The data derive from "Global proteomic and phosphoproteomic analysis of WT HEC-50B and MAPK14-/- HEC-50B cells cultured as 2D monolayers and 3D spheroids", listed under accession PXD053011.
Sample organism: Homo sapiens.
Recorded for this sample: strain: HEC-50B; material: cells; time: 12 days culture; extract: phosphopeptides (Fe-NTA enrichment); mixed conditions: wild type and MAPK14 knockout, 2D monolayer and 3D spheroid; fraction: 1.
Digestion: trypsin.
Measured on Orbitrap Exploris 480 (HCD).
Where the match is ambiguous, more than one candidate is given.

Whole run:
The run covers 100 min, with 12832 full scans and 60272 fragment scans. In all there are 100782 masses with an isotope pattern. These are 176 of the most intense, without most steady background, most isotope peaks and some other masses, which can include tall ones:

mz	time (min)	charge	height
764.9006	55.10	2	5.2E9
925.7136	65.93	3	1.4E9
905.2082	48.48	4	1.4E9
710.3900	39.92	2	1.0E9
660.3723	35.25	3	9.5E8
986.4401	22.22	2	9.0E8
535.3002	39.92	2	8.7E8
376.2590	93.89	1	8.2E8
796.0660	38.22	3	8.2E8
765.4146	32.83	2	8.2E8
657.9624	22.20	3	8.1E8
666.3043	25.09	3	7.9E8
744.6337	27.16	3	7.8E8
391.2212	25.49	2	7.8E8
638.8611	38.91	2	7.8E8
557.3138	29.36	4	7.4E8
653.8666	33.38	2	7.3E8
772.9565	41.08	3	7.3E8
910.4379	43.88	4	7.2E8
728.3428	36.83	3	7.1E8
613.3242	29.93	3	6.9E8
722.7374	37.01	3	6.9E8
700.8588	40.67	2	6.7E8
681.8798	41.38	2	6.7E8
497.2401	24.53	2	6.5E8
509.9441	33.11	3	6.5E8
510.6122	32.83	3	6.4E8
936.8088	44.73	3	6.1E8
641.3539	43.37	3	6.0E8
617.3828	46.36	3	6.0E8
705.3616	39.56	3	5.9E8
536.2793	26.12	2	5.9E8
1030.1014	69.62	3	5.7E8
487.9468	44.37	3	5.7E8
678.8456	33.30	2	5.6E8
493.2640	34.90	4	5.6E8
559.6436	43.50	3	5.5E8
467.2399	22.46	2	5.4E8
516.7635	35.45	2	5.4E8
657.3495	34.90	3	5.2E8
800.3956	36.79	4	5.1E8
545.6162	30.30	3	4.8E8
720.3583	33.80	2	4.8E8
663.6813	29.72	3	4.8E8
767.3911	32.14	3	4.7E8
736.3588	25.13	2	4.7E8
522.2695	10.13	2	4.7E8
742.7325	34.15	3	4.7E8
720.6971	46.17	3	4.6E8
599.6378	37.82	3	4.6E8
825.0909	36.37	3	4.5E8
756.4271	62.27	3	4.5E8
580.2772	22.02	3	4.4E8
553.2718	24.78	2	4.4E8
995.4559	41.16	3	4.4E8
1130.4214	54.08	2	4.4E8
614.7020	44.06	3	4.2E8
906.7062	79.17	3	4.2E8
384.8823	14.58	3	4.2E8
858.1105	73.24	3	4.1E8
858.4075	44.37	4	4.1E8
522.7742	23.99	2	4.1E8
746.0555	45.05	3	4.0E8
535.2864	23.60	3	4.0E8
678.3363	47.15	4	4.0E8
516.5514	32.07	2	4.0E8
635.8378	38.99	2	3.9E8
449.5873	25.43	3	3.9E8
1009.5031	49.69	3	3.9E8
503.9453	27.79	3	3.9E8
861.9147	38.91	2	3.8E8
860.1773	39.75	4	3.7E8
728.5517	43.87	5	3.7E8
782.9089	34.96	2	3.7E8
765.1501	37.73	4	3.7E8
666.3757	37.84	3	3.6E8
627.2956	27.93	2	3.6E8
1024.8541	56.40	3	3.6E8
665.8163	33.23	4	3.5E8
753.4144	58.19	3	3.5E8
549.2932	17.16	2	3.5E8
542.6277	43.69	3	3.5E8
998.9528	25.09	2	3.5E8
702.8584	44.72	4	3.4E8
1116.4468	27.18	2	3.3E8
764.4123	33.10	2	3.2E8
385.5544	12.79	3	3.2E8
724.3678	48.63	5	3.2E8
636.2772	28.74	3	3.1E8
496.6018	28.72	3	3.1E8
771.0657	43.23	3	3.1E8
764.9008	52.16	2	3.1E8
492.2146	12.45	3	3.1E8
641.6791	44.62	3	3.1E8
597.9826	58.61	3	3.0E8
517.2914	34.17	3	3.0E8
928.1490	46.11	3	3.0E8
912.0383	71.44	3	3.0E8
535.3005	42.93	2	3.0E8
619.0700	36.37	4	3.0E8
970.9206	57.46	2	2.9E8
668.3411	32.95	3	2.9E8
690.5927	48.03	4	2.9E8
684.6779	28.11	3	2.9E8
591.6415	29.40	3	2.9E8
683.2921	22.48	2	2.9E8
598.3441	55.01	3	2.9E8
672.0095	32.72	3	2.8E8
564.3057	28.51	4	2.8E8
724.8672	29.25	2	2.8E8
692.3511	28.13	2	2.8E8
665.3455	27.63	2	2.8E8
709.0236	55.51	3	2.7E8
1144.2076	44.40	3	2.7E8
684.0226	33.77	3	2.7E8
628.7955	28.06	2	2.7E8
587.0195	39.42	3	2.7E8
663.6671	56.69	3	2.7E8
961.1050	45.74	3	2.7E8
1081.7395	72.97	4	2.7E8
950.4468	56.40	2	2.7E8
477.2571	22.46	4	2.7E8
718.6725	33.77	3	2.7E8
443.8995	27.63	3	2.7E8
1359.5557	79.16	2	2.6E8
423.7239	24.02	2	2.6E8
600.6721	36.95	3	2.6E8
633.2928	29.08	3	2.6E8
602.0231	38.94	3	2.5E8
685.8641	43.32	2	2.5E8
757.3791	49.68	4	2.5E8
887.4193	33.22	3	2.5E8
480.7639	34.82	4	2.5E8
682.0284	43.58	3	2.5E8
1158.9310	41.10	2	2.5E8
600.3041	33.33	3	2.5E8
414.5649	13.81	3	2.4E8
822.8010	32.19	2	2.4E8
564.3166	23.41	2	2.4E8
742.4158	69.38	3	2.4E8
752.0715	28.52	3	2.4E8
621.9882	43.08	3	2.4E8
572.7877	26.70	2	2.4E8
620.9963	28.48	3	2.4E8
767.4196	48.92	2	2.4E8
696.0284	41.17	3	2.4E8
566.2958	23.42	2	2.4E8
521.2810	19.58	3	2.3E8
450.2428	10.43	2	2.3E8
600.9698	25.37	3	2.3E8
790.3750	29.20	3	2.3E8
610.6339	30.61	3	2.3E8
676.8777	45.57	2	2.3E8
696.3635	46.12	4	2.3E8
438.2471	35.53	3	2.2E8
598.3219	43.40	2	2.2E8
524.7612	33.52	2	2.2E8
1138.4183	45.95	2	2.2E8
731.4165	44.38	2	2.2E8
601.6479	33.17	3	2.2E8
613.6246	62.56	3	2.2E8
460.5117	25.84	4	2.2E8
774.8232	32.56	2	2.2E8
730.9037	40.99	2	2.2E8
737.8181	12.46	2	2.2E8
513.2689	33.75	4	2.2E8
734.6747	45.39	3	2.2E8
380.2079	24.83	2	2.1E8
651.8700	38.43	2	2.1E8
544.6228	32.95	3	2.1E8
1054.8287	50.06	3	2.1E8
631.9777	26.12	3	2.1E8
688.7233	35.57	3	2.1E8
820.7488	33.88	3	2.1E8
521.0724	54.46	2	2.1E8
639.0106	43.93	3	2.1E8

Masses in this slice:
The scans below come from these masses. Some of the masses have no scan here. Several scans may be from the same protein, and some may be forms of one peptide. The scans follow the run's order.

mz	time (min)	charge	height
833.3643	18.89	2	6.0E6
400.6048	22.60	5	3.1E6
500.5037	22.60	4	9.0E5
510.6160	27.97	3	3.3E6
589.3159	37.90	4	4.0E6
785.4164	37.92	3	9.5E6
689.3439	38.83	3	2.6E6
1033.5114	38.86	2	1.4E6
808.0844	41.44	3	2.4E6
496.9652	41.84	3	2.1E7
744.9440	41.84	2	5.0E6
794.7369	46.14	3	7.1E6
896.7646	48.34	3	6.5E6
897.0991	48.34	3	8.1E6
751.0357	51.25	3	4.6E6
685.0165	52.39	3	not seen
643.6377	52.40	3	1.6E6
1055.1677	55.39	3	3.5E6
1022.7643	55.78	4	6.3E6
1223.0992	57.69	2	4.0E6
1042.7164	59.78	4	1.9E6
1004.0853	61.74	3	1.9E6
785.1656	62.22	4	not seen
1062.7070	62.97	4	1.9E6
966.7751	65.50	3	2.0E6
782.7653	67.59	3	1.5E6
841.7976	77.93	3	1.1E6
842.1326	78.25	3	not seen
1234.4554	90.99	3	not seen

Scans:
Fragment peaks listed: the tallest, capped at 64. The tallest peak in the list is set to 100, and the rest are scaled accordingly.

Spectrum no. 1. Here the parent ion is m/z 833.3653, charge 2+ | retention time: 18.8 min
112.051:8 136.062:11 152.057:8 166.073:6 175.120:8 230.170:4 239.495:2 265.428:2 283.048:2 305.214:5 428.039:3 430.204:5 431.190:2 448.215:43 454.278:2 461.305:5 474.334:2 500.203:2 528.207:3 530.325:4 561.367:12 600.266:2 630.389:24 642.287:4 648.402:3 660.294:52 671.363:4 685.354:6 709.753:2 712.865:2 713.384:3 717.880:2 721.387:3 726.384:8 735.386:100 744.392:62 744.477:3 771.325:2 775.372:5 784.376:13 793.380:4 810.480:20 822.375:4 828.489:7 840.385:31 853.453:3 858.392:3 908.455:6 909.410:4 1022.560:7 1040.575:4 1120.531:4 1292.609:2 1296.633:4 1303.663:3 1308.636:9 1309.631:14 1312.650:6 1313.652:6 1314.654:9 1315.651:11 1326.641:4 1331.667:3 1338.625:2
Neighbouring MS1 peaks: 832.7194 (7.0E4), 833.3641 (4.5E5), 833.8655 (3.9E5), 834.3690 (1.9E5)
ID: no reliable match

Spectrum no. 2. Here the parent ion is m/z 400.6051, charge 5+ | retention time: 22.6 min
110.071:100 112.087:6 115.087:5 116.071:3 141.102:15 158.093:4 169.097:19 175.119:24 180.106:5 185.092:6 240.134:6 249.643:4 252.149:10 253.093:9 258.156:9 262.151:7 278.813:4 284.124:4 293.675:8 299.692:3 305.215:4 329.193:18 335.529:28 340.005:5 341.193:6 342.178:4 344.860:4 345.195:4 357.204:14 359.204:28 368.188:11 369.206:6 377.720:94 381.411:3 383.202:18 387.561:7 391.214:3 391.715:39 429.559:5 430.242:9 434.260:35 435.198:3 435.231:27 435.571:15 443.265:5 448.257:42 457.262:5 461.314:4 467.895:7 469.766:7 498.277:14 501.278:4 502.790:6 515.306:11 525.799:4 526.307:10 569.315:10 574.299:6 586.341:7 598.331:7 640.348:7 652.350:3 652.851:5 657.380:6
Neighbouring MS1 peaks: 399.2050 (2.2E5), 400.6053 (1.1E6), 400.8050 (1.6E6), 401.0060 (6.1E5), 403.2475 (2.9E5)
ID: (tmtpro)-RRHDS(ph)LHDPAAPSR
Chance of being right: 0.99
Alternatives: none
Source protein: Ankyrin repeat and SAM domain-containing protein 1A (ANKS1A, Q92625)
Matched peaks:
mz,ion
110.071,Imm-H
359.204,y3
175.119,y1
526.307,b6-H3PO4++
430.242,y4
262.151,y2
598.331,y6
469.766,b5-H3PO4++
467.895,b8+++
240.134,internal-PAA
112.087,Imm-R-NH3
341.193,y3-H2O
180.106,y3++
652.851,b8-H3PO4++ isotope
158.093,y1-NH3
342.178,y3-NH3
501.278,y5
305.215,cleaved tag
284.124,internal-DPA
461.314,b1
652.350,b8-H3PO4++

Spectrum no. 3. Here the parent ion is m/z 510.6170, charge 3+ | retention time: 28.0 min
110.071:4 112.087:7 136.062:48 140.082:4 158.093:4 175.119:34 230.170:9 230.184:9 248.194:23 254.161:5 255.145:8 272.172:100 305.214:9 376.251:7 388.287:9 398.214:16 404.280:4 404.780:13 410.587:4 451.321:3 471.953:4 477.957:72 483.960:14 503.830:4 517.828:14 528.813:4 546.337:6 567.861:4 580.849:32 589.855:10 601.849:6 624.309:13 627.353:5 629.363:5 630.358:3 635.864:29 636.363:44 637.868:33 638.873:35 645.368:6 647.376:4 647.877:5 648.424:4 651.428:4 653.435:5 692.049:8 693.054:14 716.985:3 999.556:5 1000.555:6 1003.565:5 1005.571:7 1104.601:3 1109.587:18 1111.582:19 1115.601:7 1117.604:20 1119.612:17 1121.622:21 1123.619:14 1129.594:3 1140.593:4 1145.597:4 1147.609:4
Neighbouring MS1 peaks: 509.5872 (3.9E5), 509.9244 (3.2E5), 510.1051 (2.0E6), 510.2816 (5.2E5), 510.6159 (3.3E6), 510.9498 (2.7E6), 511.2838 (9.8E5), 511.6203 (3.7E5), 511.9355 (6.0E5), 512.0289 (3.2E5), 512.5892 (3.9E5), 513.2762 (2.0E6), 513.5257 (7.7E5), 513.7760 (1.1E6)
ID: (tmtpro)-AK(tmtpro)PEGS(ph)PR
Chance of being right: 0.95
Alternatives: none
Source protein: Paraneoplastic antigen-like protein 8A (PNMA8A, Q86V59)
Matched peaks:
mz,ion
272.172,y2
477.957,precursor-H3PO4+++
175.119,y1
580.849,b6-H3PO4++
398.214,y4-H3PO4
517.828,b4++
404.780,b2++
624.309,y6-H3PO4
305.214,cleaved tag
255.145,y2-NH3
376.251,b1
112.087,Imm-R-NH3
546.337,b5++
254.161,y2-H2O
158.093,y1-NH3
528.813,y7-H3PO4++

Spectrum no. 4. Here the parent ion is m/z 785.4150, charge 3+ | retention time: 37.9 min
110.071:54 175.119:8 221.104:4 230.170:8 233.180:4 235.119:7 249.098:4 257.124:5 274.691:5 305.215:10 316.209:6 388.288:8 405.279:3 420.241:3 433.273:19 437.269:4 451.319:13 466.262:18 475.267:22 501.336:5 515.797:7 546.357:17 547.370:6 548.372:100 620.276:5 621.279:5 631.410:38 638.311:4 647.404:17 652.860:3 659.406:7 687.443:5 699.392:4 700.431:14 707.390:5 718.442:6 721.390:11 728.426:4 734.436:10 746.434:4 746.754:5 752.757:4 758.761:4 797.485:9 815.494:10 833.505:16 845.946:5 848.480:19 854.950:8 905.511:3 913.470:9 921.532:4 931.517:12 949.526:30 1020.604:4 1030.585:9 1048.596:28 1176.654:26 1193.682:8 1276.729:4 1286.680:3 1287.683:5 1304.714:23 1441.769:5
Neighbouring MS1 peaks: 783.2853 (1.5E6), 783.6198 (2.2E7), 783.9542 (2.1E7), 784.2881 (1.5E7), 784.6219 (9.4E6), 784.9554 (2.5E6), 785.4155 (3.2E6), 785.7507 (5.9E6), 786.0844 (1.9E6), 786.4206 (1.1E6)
ID: (tmtpro)-QLTSNTVQQHPST(ph)PK(tmtpro)
Chance of being right: 0.98
Alternatives: none
Source protein: Nuclear factor of activated T-cells 5 (NFAT5, O94916)
Matched peaks:
mz,ion
548.372,y2
110.071,Imm-H
631.410,y3-H3PO4
949.526,b6
1048.596,b7
1176.654,b8
1304.714,b9
848.480,b5
433.273,b1
647.404,b3
546.357,b2
451.319,y1
931.517,b6-H2O
721.390,b10++
305.215,cleaved tag
815.494,y5-H3PO4
734.436,b4
1030.585,b7-H2O
913.470,y5
854.950,b13-H3PO4++
235.119,internal-HP
718.442,y4-H3PO4
316.209,y3-H3PO4++
274.691,y2++
1441.769,b10
257.124,internal-QQ
1287.683,b9-NH3
1020.604,a7
752.757,precursor-H3PO4+++
921.532,a6
405.279,a1

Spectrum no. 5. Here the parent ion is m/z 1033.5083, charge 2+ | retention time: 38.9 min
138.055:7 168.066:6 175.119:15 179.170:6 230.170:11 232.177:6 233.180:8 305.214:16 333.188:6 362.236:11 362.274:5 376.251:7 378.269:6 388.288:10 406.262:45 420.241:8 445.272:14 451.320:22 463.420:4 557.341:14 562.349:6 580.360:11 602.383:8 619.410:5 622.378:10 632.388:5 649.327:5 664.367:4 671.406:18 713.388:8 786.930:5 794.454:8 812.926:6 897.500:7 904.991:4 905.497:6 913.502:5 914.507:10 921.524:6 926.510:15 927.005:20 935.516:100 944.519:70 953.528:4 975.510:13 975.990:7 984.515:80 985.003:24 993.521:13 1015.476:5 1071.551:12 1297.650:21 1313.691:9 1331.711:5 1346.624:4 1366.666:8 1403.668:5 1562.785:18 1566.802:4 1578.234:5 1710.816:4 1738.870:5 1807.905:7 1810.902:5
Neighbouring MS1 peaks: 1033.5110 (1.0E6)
ID: (tmtpro)-TPVS(ph)PESSSTEEK(tmtpro)
Chance of being right: 0.99
Alternatives: none
Source protein: Sequestosome-1 (SQSTM1, Q13501)
Matched peaks:
mz,ion
984.515,y6
406.262,b1
451.320,y1
1297.650,y9
671.406,b4-H3PO4
1562.785,y12-H3PO4
305.214,cleaved tag
1071.551,y7
580.360,y2
1366.666,y10-H3PO4
602.383,b3
562.349,y2-H2O
378.269,a1
649.327,y9++

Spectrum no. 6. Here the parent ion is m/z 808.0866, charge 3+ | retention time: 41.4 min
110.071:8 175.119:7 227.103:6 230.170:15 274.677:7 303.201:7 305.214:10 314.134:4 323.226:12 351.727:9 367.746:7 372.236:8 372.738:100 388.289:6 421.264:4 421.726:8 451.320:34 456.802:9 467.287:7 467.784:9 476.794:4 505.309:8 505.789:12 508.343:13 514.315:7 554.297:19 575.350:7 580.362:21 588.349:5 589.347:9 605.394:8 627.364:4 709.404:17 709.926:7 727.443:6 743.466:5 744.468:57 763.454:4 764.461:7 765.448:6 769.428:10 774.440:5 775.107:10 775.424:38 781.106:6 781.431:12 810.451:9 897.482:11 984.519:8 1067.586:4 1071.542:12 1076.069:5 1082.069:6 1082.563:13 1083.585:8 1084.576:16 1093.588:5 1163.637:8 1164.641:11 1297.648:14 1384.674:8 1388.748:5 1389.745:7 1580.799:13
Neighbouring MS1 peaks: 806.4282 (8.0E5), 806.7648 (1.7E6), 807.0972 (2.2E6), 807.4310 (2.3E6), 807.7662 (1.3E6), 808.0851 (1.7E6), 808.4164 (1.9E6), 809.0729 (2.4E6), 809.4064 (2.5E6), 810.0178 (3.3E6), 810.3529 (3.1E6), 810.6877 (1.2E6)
Relative to scan 5, this peptide measures about 356.24 Da heavier. Shared peaks include that scan's y1, y2, y6, y7 and y9.
ID: (tmtpro)-SRLT(ph)PVSPESSSTEEK(tmtpro)
Chance of being right: 0.95
Alternatives: none
Source protein: Sequestosome-1 (SQSTM1, Q13501)
Matched peaks:
mz,ion
372.738,b4-H3PO4++
744.468,b4-H3PO4
775.424,precursor-H3PO4+++
451.320,y1
580.362,y2
554.297,b7-H2O++
709.404,y3
1297.648,y9
1580.799,y12
1071.542,y7
897.482,y5
305.214,cleaved tag
810.451,y4
1384.674,y10
421.726,b4++
984.519,y6
274.677,b2++
514.315,b7-H3PO4++
227.103,internal-PE
314.134,internal-SPE
627.364,b9-H3PO4++
421.264,b5-H3PO4++

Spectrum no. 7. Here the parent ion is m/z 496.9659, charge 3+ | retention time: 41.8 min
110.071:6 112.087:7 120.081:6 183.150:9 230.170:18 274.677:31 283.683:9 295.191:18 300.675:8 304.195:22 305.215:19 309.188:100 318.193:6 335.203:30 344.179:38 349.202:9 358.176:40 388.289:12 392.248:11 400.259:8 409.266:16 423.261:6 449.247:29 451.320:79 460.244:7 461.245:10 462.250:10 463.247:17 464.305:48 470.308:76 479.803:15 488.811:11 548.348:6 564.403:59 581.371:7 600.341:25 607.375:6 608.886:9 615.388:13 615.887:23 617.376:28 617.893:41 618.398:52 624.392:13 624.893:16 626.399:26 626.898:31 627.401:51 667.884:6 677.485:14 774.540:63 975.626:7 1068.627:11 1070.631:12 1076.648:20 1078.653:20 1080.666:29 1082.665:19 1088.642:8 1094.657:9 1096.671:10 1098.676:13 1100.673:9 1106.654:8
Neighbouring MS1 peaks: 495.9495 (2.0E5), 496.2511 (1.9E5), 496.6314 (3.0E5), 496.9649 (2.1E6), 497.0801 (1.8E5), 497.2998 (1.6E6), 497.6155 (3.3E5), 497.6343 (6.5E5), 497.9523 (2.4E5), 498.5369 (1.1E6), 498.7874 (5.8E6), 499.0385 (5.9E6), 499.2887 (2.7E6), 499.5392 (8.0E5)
ID: (tmtpro)-SRS(ph)PLLK(tmtpro)
Chance of being right: 0.99
Alternatives: none
Source protein: Coiled-coil domain-containing protein 149 (CCDC149, Q6ZUS6)
Matched peaks:
mz,ion
309.188,b3-H3PO4++
451.320,y1
774.540,y4
564.403,y2
464.305,precursor-H3PO4+++
358.176,b3++
274.677,b2++
305.215,cleaved tag
463.247,b5++
677.485,y3
392.248,b1
112.087,Imm-R-NH3
548.348,b2

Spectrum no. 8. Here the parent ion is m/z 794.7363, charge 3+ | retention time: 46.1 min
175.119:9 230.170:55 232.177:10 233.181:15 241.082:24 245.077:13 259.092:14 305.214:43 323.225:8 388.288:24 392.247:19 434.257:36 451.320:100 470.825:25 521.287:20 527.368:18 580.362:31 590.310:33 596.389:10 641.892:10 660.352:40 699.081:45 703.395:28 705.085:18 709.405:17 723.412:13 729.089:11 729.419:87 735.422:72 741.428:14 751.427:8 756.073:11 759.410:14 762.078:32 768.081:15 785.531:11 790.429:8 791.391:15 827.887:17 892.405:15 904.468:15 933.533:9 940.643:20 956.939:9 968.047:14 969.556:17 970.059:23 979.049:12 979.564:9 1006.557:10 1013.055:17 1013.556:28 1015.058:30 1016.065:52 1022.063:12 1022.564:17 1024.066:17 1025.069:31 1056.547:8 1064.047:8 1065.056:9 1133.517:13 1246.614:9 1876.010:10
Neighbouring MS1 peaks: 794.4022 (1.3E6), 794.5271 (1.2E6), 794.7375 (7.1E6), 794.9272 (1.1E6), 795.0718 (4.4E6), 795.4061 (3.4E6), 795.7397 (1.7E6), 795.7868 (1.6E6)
ID: (tmtpro)-SES(ph)LSNC(cam)S(ph)IGK(tmtpro)K(tmtpro)
Chance of being right: 0.75
Alternatives: (tmtpro)-SESLS(ph)NC(cam)S(ph)IGK(tmtpro)K(tmtpro) [0.25]
Source protein: Ankyrin repeat and SAM domain-containing protein 1A (ANKS1A, Q92625)
Matched peaks for the first candidate:
mz,ion
451.320,y1
305.214,cleaved tag
590.310,b3-H3PO4
762.078,precursor-H3PO4+++
703.395,b4-H3PO4
470.825,y3++
521.287,b2
940.643,y3
392.247,b1
527.368,y4++
904.468,b6-H3PO4
641.892,y6-H3PO4++
790.429,b5-H3PO4

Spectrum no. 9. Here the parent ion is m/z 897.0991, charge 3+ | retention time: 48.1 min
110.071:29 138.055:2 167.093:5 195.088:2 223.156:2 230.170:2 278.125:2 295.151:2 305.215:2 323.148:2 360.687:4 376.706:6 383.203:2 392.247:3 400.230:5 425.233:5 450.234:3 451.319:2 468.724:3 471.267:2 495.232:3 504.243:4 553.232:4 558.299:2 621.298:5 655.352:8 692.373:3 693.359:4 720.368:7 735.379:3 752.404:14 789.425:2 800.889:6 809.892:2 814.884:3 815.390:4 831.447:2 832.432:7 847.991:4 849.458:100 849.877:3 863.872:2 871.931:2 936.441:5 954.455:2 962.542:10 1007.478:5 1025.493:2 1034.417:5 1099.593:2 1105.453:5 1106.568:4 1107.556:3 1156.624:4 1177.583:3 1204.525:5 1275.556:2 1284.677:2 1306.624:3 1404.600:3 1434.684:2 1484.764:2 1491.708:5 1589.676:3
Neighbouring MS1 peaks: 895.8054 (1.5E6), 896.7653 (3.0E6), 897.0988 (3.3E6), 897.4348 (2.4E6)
ID: (tmtpro)-SC(cam)S(ph)VTDAVAEQGHLPPPSAPAGR via the M+1 peak
Chance of being right: 0.80
Alternatives: (tmtpro)-S(ph)C(cam)SVTDAVAEQGHLPPPSAPAGR via the M+1 peak [0.15]
Source protein: E3 ubiquitin-protein ligase NEDD4-like (NEDD4L, Q96PU5)
Matched peaks for the first candidate:
mz,ion
849.458,y9
110.071,Imm-H
752.404,y8
962.542,y10
655.352,y7
832.432,y9-NH3
720.368,b4-H3PO4
376.706,y8++
1007.478,b7-H3PO4
425.233,y9++
167.093,internal-GH-CO
1105.453,b7
1034.417,b6
400.230,y4
1491.708,b12-H3PO4
1204.525,b8
936.441,b6-H3PO4
621.298,b3-H3PO4
1156.624,y12
815.390,b13-H3PO4++ isotope
735.379,y8-NH3
450.234,internal-PPPSA
1589.676,b12
1177.583,b9-H3PO4
1306.624,b10-H3PO4
814.884,b13-H3PO4++
392.247,b1
1404.600,b10
863.872,b13++
195.088,internal-GH
471.267,y5
1275.556,b9
1434.684,b11-H3PO4
1484.764,y15
305.215,cleaved tag
1099.593,y11
831.447,y9-H2O
1284.677,y13
323.148,internal-QGH
383.203,y4-NH3
558.299,y6

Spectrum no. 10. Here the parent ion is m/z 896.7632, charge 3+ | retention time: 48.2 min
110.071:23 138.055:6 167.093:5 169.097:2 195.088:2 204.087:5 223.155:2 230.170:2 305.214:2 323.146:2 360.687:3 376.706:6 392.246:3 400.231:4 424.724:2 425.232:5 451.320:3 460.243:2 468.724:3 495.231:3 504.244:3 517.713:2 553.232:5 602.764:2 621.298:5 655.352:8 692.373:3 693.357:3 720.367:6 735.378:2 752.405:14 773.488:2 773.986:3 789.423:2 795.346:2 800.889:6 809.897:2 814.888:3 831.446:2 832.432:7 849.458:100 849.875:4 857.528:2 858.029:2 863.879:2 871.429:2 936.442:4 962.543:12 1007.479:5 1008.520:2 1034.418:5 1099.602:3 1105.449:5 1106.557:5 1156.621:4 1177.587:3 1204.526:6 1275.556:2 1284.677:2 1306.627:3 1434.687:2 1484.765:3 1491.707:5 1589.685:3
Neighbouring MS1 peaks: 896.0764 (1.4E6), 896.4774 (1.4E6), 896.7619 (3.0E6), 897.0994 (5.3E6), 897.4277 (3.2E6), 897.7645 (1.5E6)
ID: (tmtpro)-SC(cam)S(ph)VTDAVAEQGHLPPPSAPAGR
Chance of being right: 0.75
Alternatives: (tmtpro)-S(ph)C(cam)SVTDAVAEQGHLPPPSAPAGR [0.25]
Source protein: E3 ubiquitin-protein ligase NEDD4-like (NEDD4L, Q96PU5)
Matched peaks for the first candidate:
mz,ion
849.458,y9
110.071,Imm-H
752.405,y8
962.543,y10
655.352,y7
832.432,y9-NH3
1204.526,b8
720.367,b4-H3PO4
376.706,y8++
1106.557,b8-H3PO4
1105.449,b7
1491.707,b12-H3PO4
167.093,internal-GH-CO
1007.479,b7-H3PO4
425.232,y9++
621.298,b3-H3PO4
1034.418,b6
1156.621,y12
400.231,y4
936.442,b6-H3PO4
1177.587,b9-H3PO4
1306.627,b10-H3PO4
814.888,b13-H3PO4++
392.246,b1
1589.685,b12
1484.765,y15
1099.602,y11
735.378,y8-NH3
1275.556,b9
305.214,cleaved tag
863.879,b13++
831.446,y9-H2O
1284.677,y13
1434.687,b11-H3PO4
195.088,internal-GH
871.429,b14-H3PO4++
323.146,internal-QGH
169.097,internal-AP

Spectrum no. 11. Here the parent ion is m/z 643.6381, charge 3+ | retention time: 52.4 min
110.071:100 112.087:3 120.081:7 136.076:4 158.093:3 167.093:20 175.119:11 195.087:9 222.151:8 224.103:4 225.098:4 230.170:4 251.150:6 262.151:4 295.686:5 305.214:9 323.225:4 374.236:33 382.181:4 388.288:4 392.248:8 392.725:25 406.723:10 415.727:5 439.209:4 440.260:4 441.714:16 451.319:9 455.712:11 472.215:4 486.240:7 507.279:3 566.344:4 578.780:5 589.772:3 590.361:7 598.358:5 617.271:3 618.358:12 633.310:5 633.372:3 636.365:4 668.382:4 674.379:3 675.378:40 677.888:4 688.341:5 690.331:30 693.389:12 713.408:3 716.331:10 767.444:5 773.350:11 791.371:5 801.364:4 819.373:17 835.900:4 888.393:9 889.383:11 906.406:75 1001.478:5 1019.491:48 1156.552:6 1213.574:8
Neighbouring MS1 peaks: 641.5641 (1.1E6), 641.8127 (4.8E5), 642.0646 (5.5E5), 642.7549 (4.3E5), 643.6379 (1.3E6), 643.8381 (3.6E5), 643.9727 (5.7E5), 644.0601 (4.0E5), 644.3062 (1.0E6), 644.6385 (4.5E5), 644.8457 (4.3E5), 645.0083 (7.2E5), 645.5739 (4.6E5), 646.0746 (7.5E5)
ID: (tmtpro)-S(ph)PFGHLSEGFSHSR
Chance of being right: 0.99
Alternatives: none
Source protein: Sequestosome-1 (SQSTM1, Q13501)
Matched peaks:
mz,ion
110.071,Imm-H
906.406,y8
1019.491,y9
675.378,b4-H3PO4
690.331,y6
167.093,internal-GH-CO
819.373,y7
618.358,b3-H3PO4
455.712,b5++
889.383,y8-NH3
773.350,b4
175.119,y1
406.723,b5-H3PO4++
716.331,b3
888.393,y8-H2O
305.214,cleaved tag
195.087,internal-GH
1213.574,y11
120.081,Imm-F
486.240,y4
251.150,internal-HL
1156.552,y10
578.780,y10++
1001.478,y9-H2O
688.341,a3
633.310,y5
439.209,internal-PFGH
225.098,internal-SH
472.215,b1
801.364,y7-H2O
382.181,y3-NH3
262.151,y2
112.087,Imm-R-NH3
158.093,y1-NH3

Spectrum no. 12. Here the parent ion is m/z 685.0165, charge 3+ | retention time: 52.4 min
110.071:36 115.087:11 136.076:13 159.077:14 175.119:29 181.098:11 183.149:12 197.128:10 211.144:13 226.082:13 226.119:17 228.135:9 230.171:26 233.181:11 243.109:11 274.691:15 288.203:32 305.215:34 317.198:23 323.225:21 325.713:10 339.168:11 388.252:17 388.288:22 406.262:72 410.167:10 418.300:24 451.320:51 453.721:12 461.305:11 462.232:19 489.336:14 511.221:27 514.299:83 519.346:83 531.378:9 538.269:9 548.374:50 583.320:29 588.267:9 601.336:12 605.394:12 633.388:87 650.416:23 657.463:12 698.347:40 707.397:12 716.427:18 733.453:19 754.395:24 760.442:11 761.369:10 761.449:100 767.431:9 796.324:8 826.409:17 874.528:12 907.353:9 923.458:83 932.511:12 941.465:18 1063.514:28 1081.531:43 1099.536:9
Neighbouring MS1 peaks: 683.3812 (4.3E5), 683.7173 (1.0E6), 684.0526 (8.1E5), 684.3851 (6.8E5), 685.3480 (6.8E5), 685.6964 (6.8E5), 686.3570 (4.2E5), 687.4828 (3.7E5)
ID: (tmtpro)-TLNQLGTPQDS(ph)PELR
Chance of being right: 0.99
Alternatives: none
Source protein: Syntaxin-7 (STX7, O15400)
Matched peaks:
mz,ion
761.449,b4
633.388,b3
923.458,y8-H3PO4
514.299,y4
519.346,b2
406.262,b1
1081.531,y10-H3PO4
698.347,y6-H3PO4
305.215,cleaved tag
288.203,y2
175.119,y1
583.320,y5-H3PO4
511.221,y8++
462.232,y8-H3PO4++
733.453,a4
226.119,internal-PQ
826.409,y7-H3PO4
159.077,internal-GT
874.528,b5
605.394,a3
243.109,internal-NQ
228.135,internal-LN
907.353,y7-NH3
796.324,y6

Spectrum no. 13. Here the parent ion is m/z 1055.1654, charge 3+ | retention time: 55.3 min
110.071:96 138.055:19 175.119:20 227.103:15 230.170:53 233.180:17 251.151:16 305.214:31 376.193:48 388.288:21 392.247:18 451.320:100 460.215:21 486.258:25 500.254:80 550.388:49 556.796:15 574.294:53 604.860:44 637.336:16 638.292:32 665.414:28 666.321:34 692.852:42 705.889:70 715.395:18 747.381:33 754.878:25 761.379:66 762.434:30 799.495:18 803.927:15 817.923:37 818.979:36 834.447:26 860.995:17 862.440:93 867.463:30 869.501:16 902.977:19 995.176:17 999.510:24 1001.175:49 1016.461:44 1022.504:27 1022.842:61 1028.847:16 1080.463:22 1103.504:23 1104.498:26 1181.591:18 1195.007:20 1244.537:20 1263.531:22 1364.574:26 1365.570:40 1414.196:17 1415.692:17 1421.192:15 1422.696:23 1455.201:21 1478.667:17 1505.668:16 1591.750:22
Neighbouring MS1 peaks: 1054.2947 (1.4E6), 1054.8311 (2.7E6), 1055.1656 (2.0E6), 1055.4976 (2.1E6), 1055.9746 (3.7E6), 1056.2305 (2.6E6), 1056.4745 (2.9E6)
ID: (tmtpro)-SLSK(tmtpro)S(ph)DSDLLTC(cam)SPTEDATM(ox)GSR via the M+1 peak
Chance of being right: 0.45
Alternatives: (tmtpro)-SLS(ph)K(tmtpro)SDSDLLTC(cam)SPTEDATM(ox)GSR via the M+1 peak [0.40]; anything else [0.15]
Source protein: Ankyrin repeat and SAM domain-containing protein 1A (ANKS1A, Q92625)
Matched peaks for the first candidate:
mz,ion
705.889,b8-H3PO4++
574.294,y6-CH4SO
604.860,b6-H3PO4++
1016.461,y10-CH4SO
1365.570,y13-CH4SO isotope
818.979,b10-H3PO4++
638.292,y6
305.214,cleaved tag
762.434,b9-H3PO4++
1364.574,y13-CH4SO
1104.498,y11-CH4SO isotope
754.878,b8++
1103.504,y11-CH4SO
1080.463,y10
1263.531,y12-CH4SO
175.119,y1
392.247,b1
869.501,b11-H3PO4++

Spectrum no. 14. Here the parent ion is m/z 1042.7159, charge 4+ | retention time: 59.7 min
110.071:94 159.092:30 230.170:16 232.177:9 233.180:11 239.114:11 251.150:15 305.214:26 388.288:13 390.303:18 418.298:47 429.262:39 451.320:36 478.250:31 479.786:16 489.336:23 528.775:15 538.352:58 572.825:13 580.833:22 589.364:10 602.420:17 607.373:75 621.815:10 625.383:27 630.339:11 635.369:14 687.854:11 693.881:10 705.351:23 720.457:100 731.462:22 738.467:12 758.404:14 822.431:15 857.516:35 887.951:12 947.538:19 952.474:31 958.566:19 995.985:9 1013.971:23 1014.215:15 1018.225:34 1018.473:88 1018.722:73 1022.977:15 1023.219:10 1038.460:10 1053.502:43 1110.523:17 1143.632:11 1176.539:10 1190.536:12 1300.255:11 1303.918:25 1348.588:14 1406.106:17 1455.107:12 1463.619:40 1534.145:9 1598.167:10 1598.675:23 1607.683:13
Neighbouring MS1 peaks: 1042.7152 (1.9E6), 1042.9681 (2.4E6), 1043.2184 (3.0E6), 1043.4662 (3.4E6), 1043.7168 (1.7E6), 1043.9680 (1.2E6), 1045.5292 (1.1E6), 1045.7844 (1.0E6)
ID: (tmtpro)-IALESEGRPEEQMESDNC(cam)SGGDDDWTHLS(ph)SK(tmtpro)
Chance of being right: 0.98
Alternatives: none
Source protein: Sequestosome-1 (SQSTM1, Q13501)
Matched peaks:
mz,ion
720.457,y4-H3PO4
110.071,Imm-H
1018.473,precursor-H3PO4++++ isotope
607.373,y3-H3PO4
1018.722,precursor-H3PO4++++ 2nd isotope
538.352,y2
418.298,b1
1053.502,b16++
1463.619,b24++
429.262,y5-H3PO4++
451.320,y1
857.516,y5-H3PO4
1018.225,precursor-H3PO4++++
478.250,y5++
952.474,b14++
159.092,Imm-W
305.214,cleaved tag
1598.675,b26-NH3++
489.336,b2
705.351,y3
731.462,b4
580.833,b8++
947.538,b6
958.566,y6-H3PO4
390.303,a1
1110.523,b17++
1406.106,b23++
602.420,b3
479.786,y6-H3PO4++
528.775,y6++
822.431,b12++
251.150,internal-HL
1348.588,b22++
758.404,b11++
572.825,y7-H3PO4++
1455.107,b24-NH3++
887.951,b13++
1190.536,b18++
687.854,y9-H3PO4++
630.339,y8-H3PO4++
1143.632,b8-NH3
239.114,internal-TH
1598.167,b26-H2O++
1038.460,precursor-NH3++++
621.815,y7++
693.881,b10++
995.985,b15++

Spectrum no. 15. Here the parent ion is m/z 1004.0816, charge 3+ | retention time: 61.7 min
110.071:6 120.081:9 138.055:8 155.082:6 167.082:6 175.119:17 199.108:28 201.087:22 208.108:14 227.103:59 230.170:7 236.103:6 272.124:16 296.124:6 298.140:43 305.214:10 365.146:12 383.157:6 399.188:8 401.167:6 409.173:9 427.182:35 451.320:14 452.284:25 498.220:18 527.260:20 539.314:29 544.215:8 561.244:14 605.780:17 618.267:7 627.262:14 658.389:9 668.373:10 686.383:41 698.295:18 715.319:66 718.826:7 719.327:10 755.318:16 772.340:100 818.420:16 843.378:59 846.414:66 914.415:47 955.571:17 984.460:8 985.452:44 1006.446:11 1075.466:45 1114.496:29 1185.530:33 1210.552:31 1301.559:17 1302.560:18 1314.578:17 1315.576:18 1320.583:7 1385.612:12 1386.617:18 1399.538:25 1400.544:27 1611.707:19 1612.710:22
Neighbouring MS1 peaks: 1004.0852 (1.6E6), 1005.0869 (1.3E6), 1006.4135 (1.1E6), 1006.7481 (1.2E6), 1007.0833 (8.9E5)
ID: (tmtpro)-FSFC(cam)C(cam)S(ph)PEPEAEAEAAAGPGPC(cam)ER
Chance of being right: 0.99
Alternatives: none
Source protein: Sequestosome-1 (SQSTM1, Q13501)
Matched peaks:
mz,ion
772.340,y7
715.319,y6
846.414,b4
227.103,internal-PE
843.378,y8
914.415,y9
1075.466,b6-H3PO4
985.452,y10
298.140,internal-PEA
686.383,b3
427.182,internal-EPEA
1185.530,y12
539.314,b2
1114.496,y11
199.108,internal-PE-CO
1400.544,b8 isotope
1399.538,b8
452.284,b1
1612.710,y16 isotope
201.087,internal-EA
1611.707,y16
498.220,internal-PEAEA
1386.617,y14 isotope
698.295,y6-NH3
1302.560,b8-H3PO4 isotope
1315.576,y13 isotope
175.119,y1
1301.559,b8-H3PO4
1314.578,y13
272.124,y4-H2O++
755.318,y7-NH3
818.420,a4
627.262,internal-PEAEAE
561.244,y4
1385.612,y14
1006.446,b5
305.214,cleaved tag
668.373,b3-H2O
120.081,Imm-F
658.389,a3
544.215,y4-NH3
618.267,y5
155.082,internal-GP
401.167,internal-EAEA

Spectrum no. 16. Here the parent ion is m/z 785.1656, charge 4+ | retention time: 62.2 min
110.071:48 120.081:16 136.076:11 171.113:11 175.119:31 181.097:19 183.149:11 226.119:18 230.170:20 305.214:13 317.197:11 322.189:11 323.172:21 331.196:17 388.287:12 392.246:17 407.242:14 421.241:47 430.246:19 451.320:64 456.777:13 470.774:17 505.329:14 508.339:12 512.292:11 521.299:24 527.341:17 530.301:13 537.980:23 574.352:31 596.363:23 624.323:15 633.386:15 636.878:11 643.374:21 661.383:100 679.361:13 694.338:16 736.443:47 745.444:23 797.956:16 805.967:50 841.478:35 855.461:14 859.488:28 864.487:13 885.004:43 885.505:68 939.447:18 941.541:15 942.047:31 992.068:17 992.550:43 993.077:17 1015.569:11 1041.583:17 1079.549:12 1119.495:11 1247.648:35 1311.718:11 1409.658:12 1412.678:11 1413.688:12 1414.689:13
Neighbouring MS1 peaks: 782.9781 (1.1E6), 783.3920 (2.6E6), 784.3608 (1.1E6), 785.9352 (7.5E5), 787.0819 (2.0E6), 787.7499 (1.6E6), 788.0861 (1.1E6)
ID: (tmtpro)-SLS(ph)SPTVTLSAPLEGAK(tmtpro)DS(ph)PVRR via the M+1 peak
Chance of being right: 0.55
Alternatives: (tmtpro)-SLSS(ph)PTVTLSAPLEGAK(tmtpro)DS(ph)PVRR via the M+1 peak [0.40]
Source protein: E3 ubiquitin-protein ligase NEDD4-like (NEDD4L, Q96PU5)
Matched peaks for the first candidate:
mz,ion
661.383,b4-H3PO4
885.505,y14-H3PO4++ isotope
805.967,y12-H3PO4++
885.004,y14-H3PO4++
841.478,y13-H3PO4++
574.352,b3-H3PO4
942.047,y15-H3PO4++ isotope
175.119,y1
859.488,b6-H3PO4
596.363,y5-H3PO4
939.447,b6-H2O
527.341,y4
392.246,b1
992.068,y16-H3PO4++
694.338,y5
941.541,y15-H3PO4++
505.329,b2
305.214,cleaved tag

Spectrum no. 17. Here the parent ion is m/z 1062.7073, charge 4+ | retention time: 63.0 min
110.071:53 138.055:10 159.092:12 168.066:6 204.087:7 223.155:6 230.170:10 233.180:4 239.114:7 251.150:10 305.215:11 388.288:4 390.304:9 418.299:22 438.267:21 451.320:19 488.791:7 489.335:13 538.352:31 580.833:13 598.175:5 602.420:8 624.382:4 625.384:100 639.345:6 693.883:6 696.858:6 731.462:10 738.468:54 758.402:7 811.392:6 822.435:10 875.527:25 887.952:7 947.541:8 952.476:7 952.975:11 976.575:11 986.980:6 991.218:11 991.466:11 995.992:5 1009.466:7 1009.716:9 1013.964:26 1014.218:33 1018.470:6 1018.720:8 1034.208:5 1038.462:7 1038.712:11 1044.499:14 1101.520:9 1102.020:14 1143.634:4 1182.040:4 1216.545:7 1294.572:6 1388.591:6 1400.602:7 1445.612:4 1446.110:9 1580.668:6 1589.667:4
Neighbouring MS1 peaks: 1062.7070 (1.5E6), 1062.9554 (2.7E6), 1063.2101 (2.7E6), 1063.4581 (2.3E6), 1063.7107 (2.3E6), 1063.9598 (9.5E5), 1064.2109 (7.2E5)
Against scan 14, this peptide measures about 79.97 Da heavier. The peaks in common include scan 14's b8++, b10++, b11++, b12++, b13++, b14++, y1 and y2.
ID: (tmtpro)-IALESEGRPEEQMES(ph)DNC(cam)S(ph)GGDDDWTHLSSK(tmtpro)
Chance of being right: 0.99
Alternatives: none
Source protein: Sequestosome-1 (SQSTM1, Q13501)
Matched peaks:
mz,ion
625.384,y3
738.468,y4
110.071,Imm-H
538.352,y2
875.527,y5
418.299,b1
438.267,y5++
451.320,y1
1102.020,b17-H3PO4++ isotope
1044.499,b16-H3PO4++
489.335,b2
580.833,b8++
159.092,Imm-W
976.575,y6
305.215,cleaved tag
952.975,b14++ isotope
731.462,b4
251.150,internal-HL
822.435,b12++
390.304,a1
1101.520,b17-H3PO4++
947.541,b6
602.420,b3
758.402,b11++
952.476,b14++
239.114,internal-TH
887.952,b13++
488.791,y6++
693.883,b10++
639.345,y8++
223.155,internal-HL-CO
811.392,y12++
986.980,b15-H3PO4++
696.858,y9++
1143.634,b8-NH3

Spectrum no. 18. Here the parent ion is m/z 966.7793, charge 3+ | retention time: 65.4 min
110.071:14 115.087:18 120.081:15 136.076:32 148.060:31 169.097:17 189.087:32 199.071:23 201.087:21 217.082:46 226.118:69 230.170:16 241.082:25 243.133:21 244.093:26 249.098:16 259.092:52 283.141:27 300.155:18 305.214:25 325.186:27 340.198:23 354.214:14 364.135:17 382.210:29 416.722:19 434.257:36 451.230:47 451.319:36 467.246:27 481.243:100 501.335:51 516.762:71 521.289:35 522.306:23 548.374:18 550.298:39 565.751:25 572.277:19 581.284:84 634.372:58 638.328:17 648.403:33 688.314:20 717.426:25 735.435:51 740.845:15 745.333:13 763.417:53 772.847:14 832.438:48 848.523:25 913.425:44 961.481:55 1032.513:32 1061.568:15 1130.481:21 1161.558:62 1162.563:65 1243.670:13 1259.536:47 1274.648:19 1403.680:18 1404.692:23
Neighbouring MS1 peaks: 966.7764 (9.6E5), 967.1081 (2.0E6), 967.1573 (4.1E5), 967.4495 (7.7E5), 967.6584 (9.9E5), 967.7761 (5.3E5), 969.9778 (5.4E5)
ID: (tmtpro)-ESLES(ph)EAELEGLQDAPAGPQVSEE
Chance of being right: 0.99
Alternatives: none
Source protein: Ankyrin repeat and MYND domain-containing protein 2 (ANKMY2, Q8IV38)
Matched peaks:
mz,ion
226.118,internal-PAG
1162.563,b8-H3PO4 isotope
1161.558,b8-H3PO4
634.372,b3
961.481,b6-H3PO4
763.417,b4
259.092,y2-H2O
832.438,b5-H3PO4
1259.536,b8
451.230,internal-PAGPQ
913.425,y9
550.298,internal-PAGPQV
434.257,b1
521.289,b2
1032.513,b7-H3PO4
148.060,y1
382.210,internal-GPQV
283.141,internal-GPQ
325.186,internal-PQV
305.214,cleaved tag
1404.692,b10-H3PO4 isotope
688.314,y6
1274.648,b9-H3PO4
300.155,internal-LEG
1403.680,b10-H3PO4
364.135,y3
745.333,y7

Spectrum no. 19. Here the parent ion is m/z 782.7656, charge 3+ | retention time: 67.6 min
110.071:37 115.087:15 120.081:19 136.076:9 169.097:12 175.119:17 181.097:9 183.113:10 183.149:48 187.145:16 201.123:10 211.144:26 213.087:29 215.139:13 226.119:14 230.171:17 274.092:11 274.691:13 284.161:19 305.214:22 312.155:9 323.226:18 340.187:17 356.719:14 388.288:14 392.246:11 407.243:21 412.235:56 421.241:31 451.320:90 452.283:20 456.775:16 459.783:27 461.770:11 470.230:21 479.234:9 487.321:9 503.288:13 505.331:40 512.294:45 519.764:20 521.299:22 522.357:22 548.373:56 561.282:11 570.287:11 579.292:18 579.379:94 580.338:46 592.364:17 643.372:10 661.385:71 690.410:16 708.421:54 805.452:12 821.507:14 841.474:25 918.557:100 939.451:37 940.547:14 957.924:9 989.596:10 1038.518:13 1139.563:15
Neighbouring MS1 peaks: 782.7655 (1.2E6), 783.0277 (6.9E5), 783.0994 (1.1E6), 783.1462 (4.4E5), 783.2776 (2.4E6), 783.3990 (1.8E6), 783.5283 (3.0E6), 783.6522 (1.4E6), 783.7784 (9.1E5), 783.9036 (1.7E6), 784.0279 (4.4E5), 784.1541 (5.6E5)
ID: (tmtpro)-SLSS(ph)PTVTLSAPLEGAK(tmtpro)
Chance of being right: 0.99
Alternatives: none
Source protein: E3 ubiquitin-protein ligase NEDD4-like (NEDD4L, Q96PU5)
Matched peaks:
mz,ion
918.557,y6
579.379,y3
451.320,y1
661.385,b4-H3PO4
708.421,y4
183.149,internal-PL-CO
505.331,b2
939.451,b6-H2O
459.783,y6++
211.144,internal-PL
305.214,cleaved tag
522.357,y2
592.364,b3
340.187,internal-PLE
690.410,y4-H2O
187.145,internal-TL-CO
1139.563,b8-H2O
821.507,y5
215.139,internal-TL
1038.518,b7-H2O
169.097,internal-AP
392.246,b1
201.123,internal-LS
183.113,internal-LS-H2O
989.596,y7
487.321,b2-H2O

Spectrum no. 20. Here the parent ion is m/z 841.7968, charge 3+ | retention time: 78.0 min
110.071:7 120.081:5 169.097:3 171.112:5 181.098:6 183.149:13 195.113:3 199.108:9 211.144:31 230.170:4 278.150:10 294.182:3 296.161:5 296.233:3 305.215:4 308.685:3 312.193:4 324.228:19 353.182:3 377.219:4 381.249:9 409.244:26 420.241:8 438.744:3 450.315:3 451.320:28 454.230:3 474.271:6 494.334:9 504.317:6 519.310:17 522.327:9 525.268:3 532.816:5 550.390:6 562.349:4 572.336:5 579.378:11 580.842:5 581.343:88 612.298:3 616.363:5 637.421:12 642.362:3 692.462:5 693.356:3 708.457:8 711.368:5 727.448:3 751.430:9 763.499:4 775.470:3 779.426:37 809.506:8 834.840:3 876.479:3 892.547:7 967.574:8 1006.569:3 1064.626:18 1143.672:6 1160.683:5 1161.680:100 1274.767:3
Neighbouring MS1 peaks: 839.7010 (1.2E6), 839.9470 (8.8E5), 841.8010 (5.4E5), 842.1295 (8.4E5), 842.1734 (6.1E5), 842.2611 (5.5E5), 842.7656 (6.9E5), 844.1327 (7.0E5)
ID: (tmtpro)-DVPYPPPLS(ph)PAIEAIQK(tmtpro)
Chance of being right: 0.99
Alternatives: none
Source protein: Prostaglandin reductase 2 (PTGR2, Q8N8N7)
Matched peaks:
mz,ion
779.426,b4
451.320,y1
519.310,b2
579.378,y2
751.430,a4
420.241,b1
892.547,y5
692.462,y3
616.363,b3
763.499,y4
305.215,cleaved tag
562.349,y2-NH3
775.470,y12-H3PO4++
876.479,b5

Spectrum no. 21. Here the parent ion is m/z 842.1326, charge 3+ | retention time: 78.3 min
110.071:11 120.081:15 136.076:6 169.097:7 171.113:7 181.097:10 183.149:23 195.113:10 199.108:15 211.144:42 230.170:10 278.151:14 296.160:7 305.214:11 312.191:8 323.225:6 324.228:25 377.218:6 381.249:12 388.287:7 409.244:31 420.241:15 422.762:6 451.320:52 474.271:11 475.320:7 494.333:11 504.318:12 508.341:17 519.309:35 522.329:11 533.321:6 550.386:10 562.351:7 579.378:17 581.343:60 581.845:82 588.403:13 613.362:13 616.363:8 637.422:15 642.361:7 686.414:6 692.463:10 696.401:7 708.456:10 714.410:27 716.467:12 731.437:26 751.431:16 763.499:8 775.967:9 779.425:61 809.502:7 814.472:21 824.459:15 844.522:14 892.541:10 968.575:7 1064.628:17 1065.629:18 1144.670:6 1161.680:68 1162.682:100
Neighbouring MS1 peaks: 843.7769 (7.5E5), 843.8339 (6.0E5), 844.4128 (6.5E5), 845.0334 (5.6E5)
ID: (tmtpro)-DVPYPPPLS(ph)PAIEAIQK(tmtpro) via the M+1 peak
Chance of being right: 0.99
Alternatives: none
Source protein: Prostaglandin reductase 2 (PTGR2, Q8N8N7)
Matched peaks:
mz,ion
779.425,b4
451.320,y1
519.309,b2
579.378,y2
751.431,a4
420.241,b1
824.459,y12++
305.214,cleaved tag
692.463,y3
892.541,y5
763.499,y4
616.363,b3
562.351,y2-NH3
136.076,Imm-Y

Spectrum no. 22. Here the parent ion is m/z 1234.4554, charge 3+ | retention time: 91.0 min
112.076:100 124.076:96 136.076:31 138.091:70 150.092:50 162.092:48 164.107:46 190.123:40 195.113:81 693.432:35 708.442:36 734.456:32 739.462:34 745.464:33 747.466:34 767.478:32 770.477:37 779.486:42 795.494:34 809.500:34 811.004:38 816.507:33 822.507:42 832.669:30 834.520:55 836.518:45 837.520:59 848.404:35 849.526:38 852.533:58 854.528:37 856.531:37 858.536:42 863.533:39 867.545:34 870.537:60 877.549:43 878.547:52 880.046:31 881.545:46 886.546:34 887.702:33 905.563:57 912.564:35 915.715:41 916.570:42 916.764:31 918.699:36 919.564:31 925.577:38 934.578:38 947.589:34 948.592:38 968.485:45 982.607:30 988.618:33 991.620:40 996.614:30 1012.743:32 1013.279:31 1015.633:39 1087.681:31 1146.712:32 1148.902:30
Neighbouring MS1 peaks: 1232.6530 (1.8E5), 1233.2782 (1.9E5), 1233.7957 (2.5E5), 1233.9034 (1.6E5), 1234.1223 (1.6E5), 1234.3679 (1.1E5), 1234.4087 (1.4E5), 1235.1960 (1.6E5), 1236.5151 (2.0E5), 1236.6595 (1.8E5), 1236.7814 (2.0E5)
ID: no confident match

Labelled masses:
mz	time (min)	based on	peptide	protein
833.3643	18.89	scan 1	unlabelled	-
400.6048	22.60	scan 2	(tmtpro)-RRHDS(ph)LHDPAAPSR	ANKS1A
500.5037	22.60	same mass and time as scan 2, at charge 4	(tmtpro)-RRHDS(ph)LHDPAAPSR	ANKS1A
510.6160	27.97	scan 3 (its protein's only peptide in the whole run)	(tmtpro)-AK(tmtpro)PEGS(ph)PR	PNMA8A (rests on one peptide)
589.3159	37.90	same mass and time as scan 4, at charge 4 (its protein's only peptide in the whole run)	(tmtpro)-QLTSNTVQQHPST(ph)PK(tmtpro)	NFAT5 (rests on one peptide)
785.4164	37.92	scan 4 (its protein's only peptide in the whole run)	(tmtpro)-QLTSNTVQQHPST(ph)PK(tmtpro)	NFAT5 (rests on one peptide)
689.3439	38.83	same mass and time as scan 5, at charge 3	(tmtpro)-TPVS(ph)PESSSTEEK(tmtpro)	SQSTM1
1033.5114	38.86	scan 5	(tmtpro)-TPVS(ph)PESSSTEEK(tmtpro)	SQSTM1
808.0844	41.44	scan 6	(tmtpro)-SRLT(ph)PVSPESSSTEEK(tmtpro)	SQSTM1
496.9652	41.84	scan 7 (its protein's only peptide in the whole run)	(tmtpro)-SRS(ph)PLLK(tmtpro)	CCDC149 (rests on one peptide)
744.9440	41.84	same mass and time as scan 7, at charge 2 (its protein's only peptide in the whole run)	(tmtpro)-SRS(ph)PLLK(tmtpro)	CCDC149 (rests on one peptide)
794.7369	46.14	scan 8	(tmtpro)-SES(ph)LSNC(cam)S(ph)IGK(tmtpro)K(tmtpro) (site uncertain)	ANKS1A
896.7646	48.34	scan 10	(tmtpro)-SC(cam)S(ph)VTDAVAEQGHLPPPSAPAGR (site uncertain)	NEDD4L
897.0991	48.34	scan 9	(tmtpro)-SC(cam)S(ph)VTDAVAEQGHLPPPSAPAGR via the M+1 peak (site uncertain)	NEDD4L
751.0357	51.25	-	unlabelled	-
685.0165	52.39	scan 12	(tmtpro)-TLNQLGTPQDS(ph)PELR	STX7
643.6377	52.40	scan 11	(tmtpro)-S(ph)PFGHLSEGFSHSR	SQSTM1
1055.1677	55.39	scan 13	(tmtpro)-SLSK(tmtpro)S(ph)DSDLLTC(cam)SPTEDATM(ox)GSR via the M+1 peak (site uncertain)	ANKS1A
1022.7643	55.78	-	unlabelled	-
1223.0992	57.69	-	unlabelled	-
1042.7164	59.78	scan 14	(tmtpro)-IALESEGRPEEQMESDNC(cam)SGGDDDWTHLS(ph)SK(tmtpro)	SQSTM1
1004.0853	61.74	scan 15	(tmtpro)-FSFC(cam)C(cam)S(ph)PEPEAEAEAAAGPGPC(cam)ER	SQSTM1
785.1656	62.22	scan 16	(tmtpro)-SLS(ph)SPTVTLSAPLEGAK(tmtpro)DS(ph)PVRR via the M+1 peak (site uncertain)	NEDD4L
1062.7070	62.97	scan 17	(tmtpro)-IALESEGRPEEQMES(ph)DNC(cam)S(ph)GGDDDWTHLSSK(tmtpro)	SQSTM1
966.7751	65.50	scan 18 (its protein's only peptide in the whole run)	(tmtpro)-ESLES(ph)EAELEGLQDAPAGPQVSEE	ANKMY2 (rests on one peptide)
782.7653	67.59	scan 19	(tmtpro)-SLSS(ph)PTVTLSAPLEGAK(tmtpro)	NEDD4L
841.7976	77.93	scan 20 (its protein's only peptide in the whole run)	(tmtpro)-DVPYPPPLS(ph)PAIEAIQK(tmtpro)	PTGR2 (rests on one peptide)
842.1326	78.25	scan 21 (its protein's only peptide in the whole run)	(tmtpro)-DVPYPPPLS(ph)PAIEAIQK(tmtpro) via the M+1 peak	PTGR2 (rests on one peptide)
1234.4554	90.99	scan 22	unlabelled	-

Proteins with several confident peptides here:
- Scans 2, 8 and 13: 3 peptides of Ankyrin repeat and SAM domain-containing protein 1A (ANKS1A, Q92625). These scans cover residues 622-656 and 883-896 of its 1134 residues.
- Scans 5, 6, 11, 14, 15 and 17: 5 peptides of Sequestosome-1 (SQSTM1, Q13501). These scans cover residues 23-46, 170-183, 266-281 and 314-344 of its 440 residues.
- Scans 9, 10, 16 and 19: 3 peptides of E3 ubiquitin-protein ligase NEDD4-like (NEDD4L, Q96PU5). These scans cover residues 340-362 and 446-468 of its 975 residues.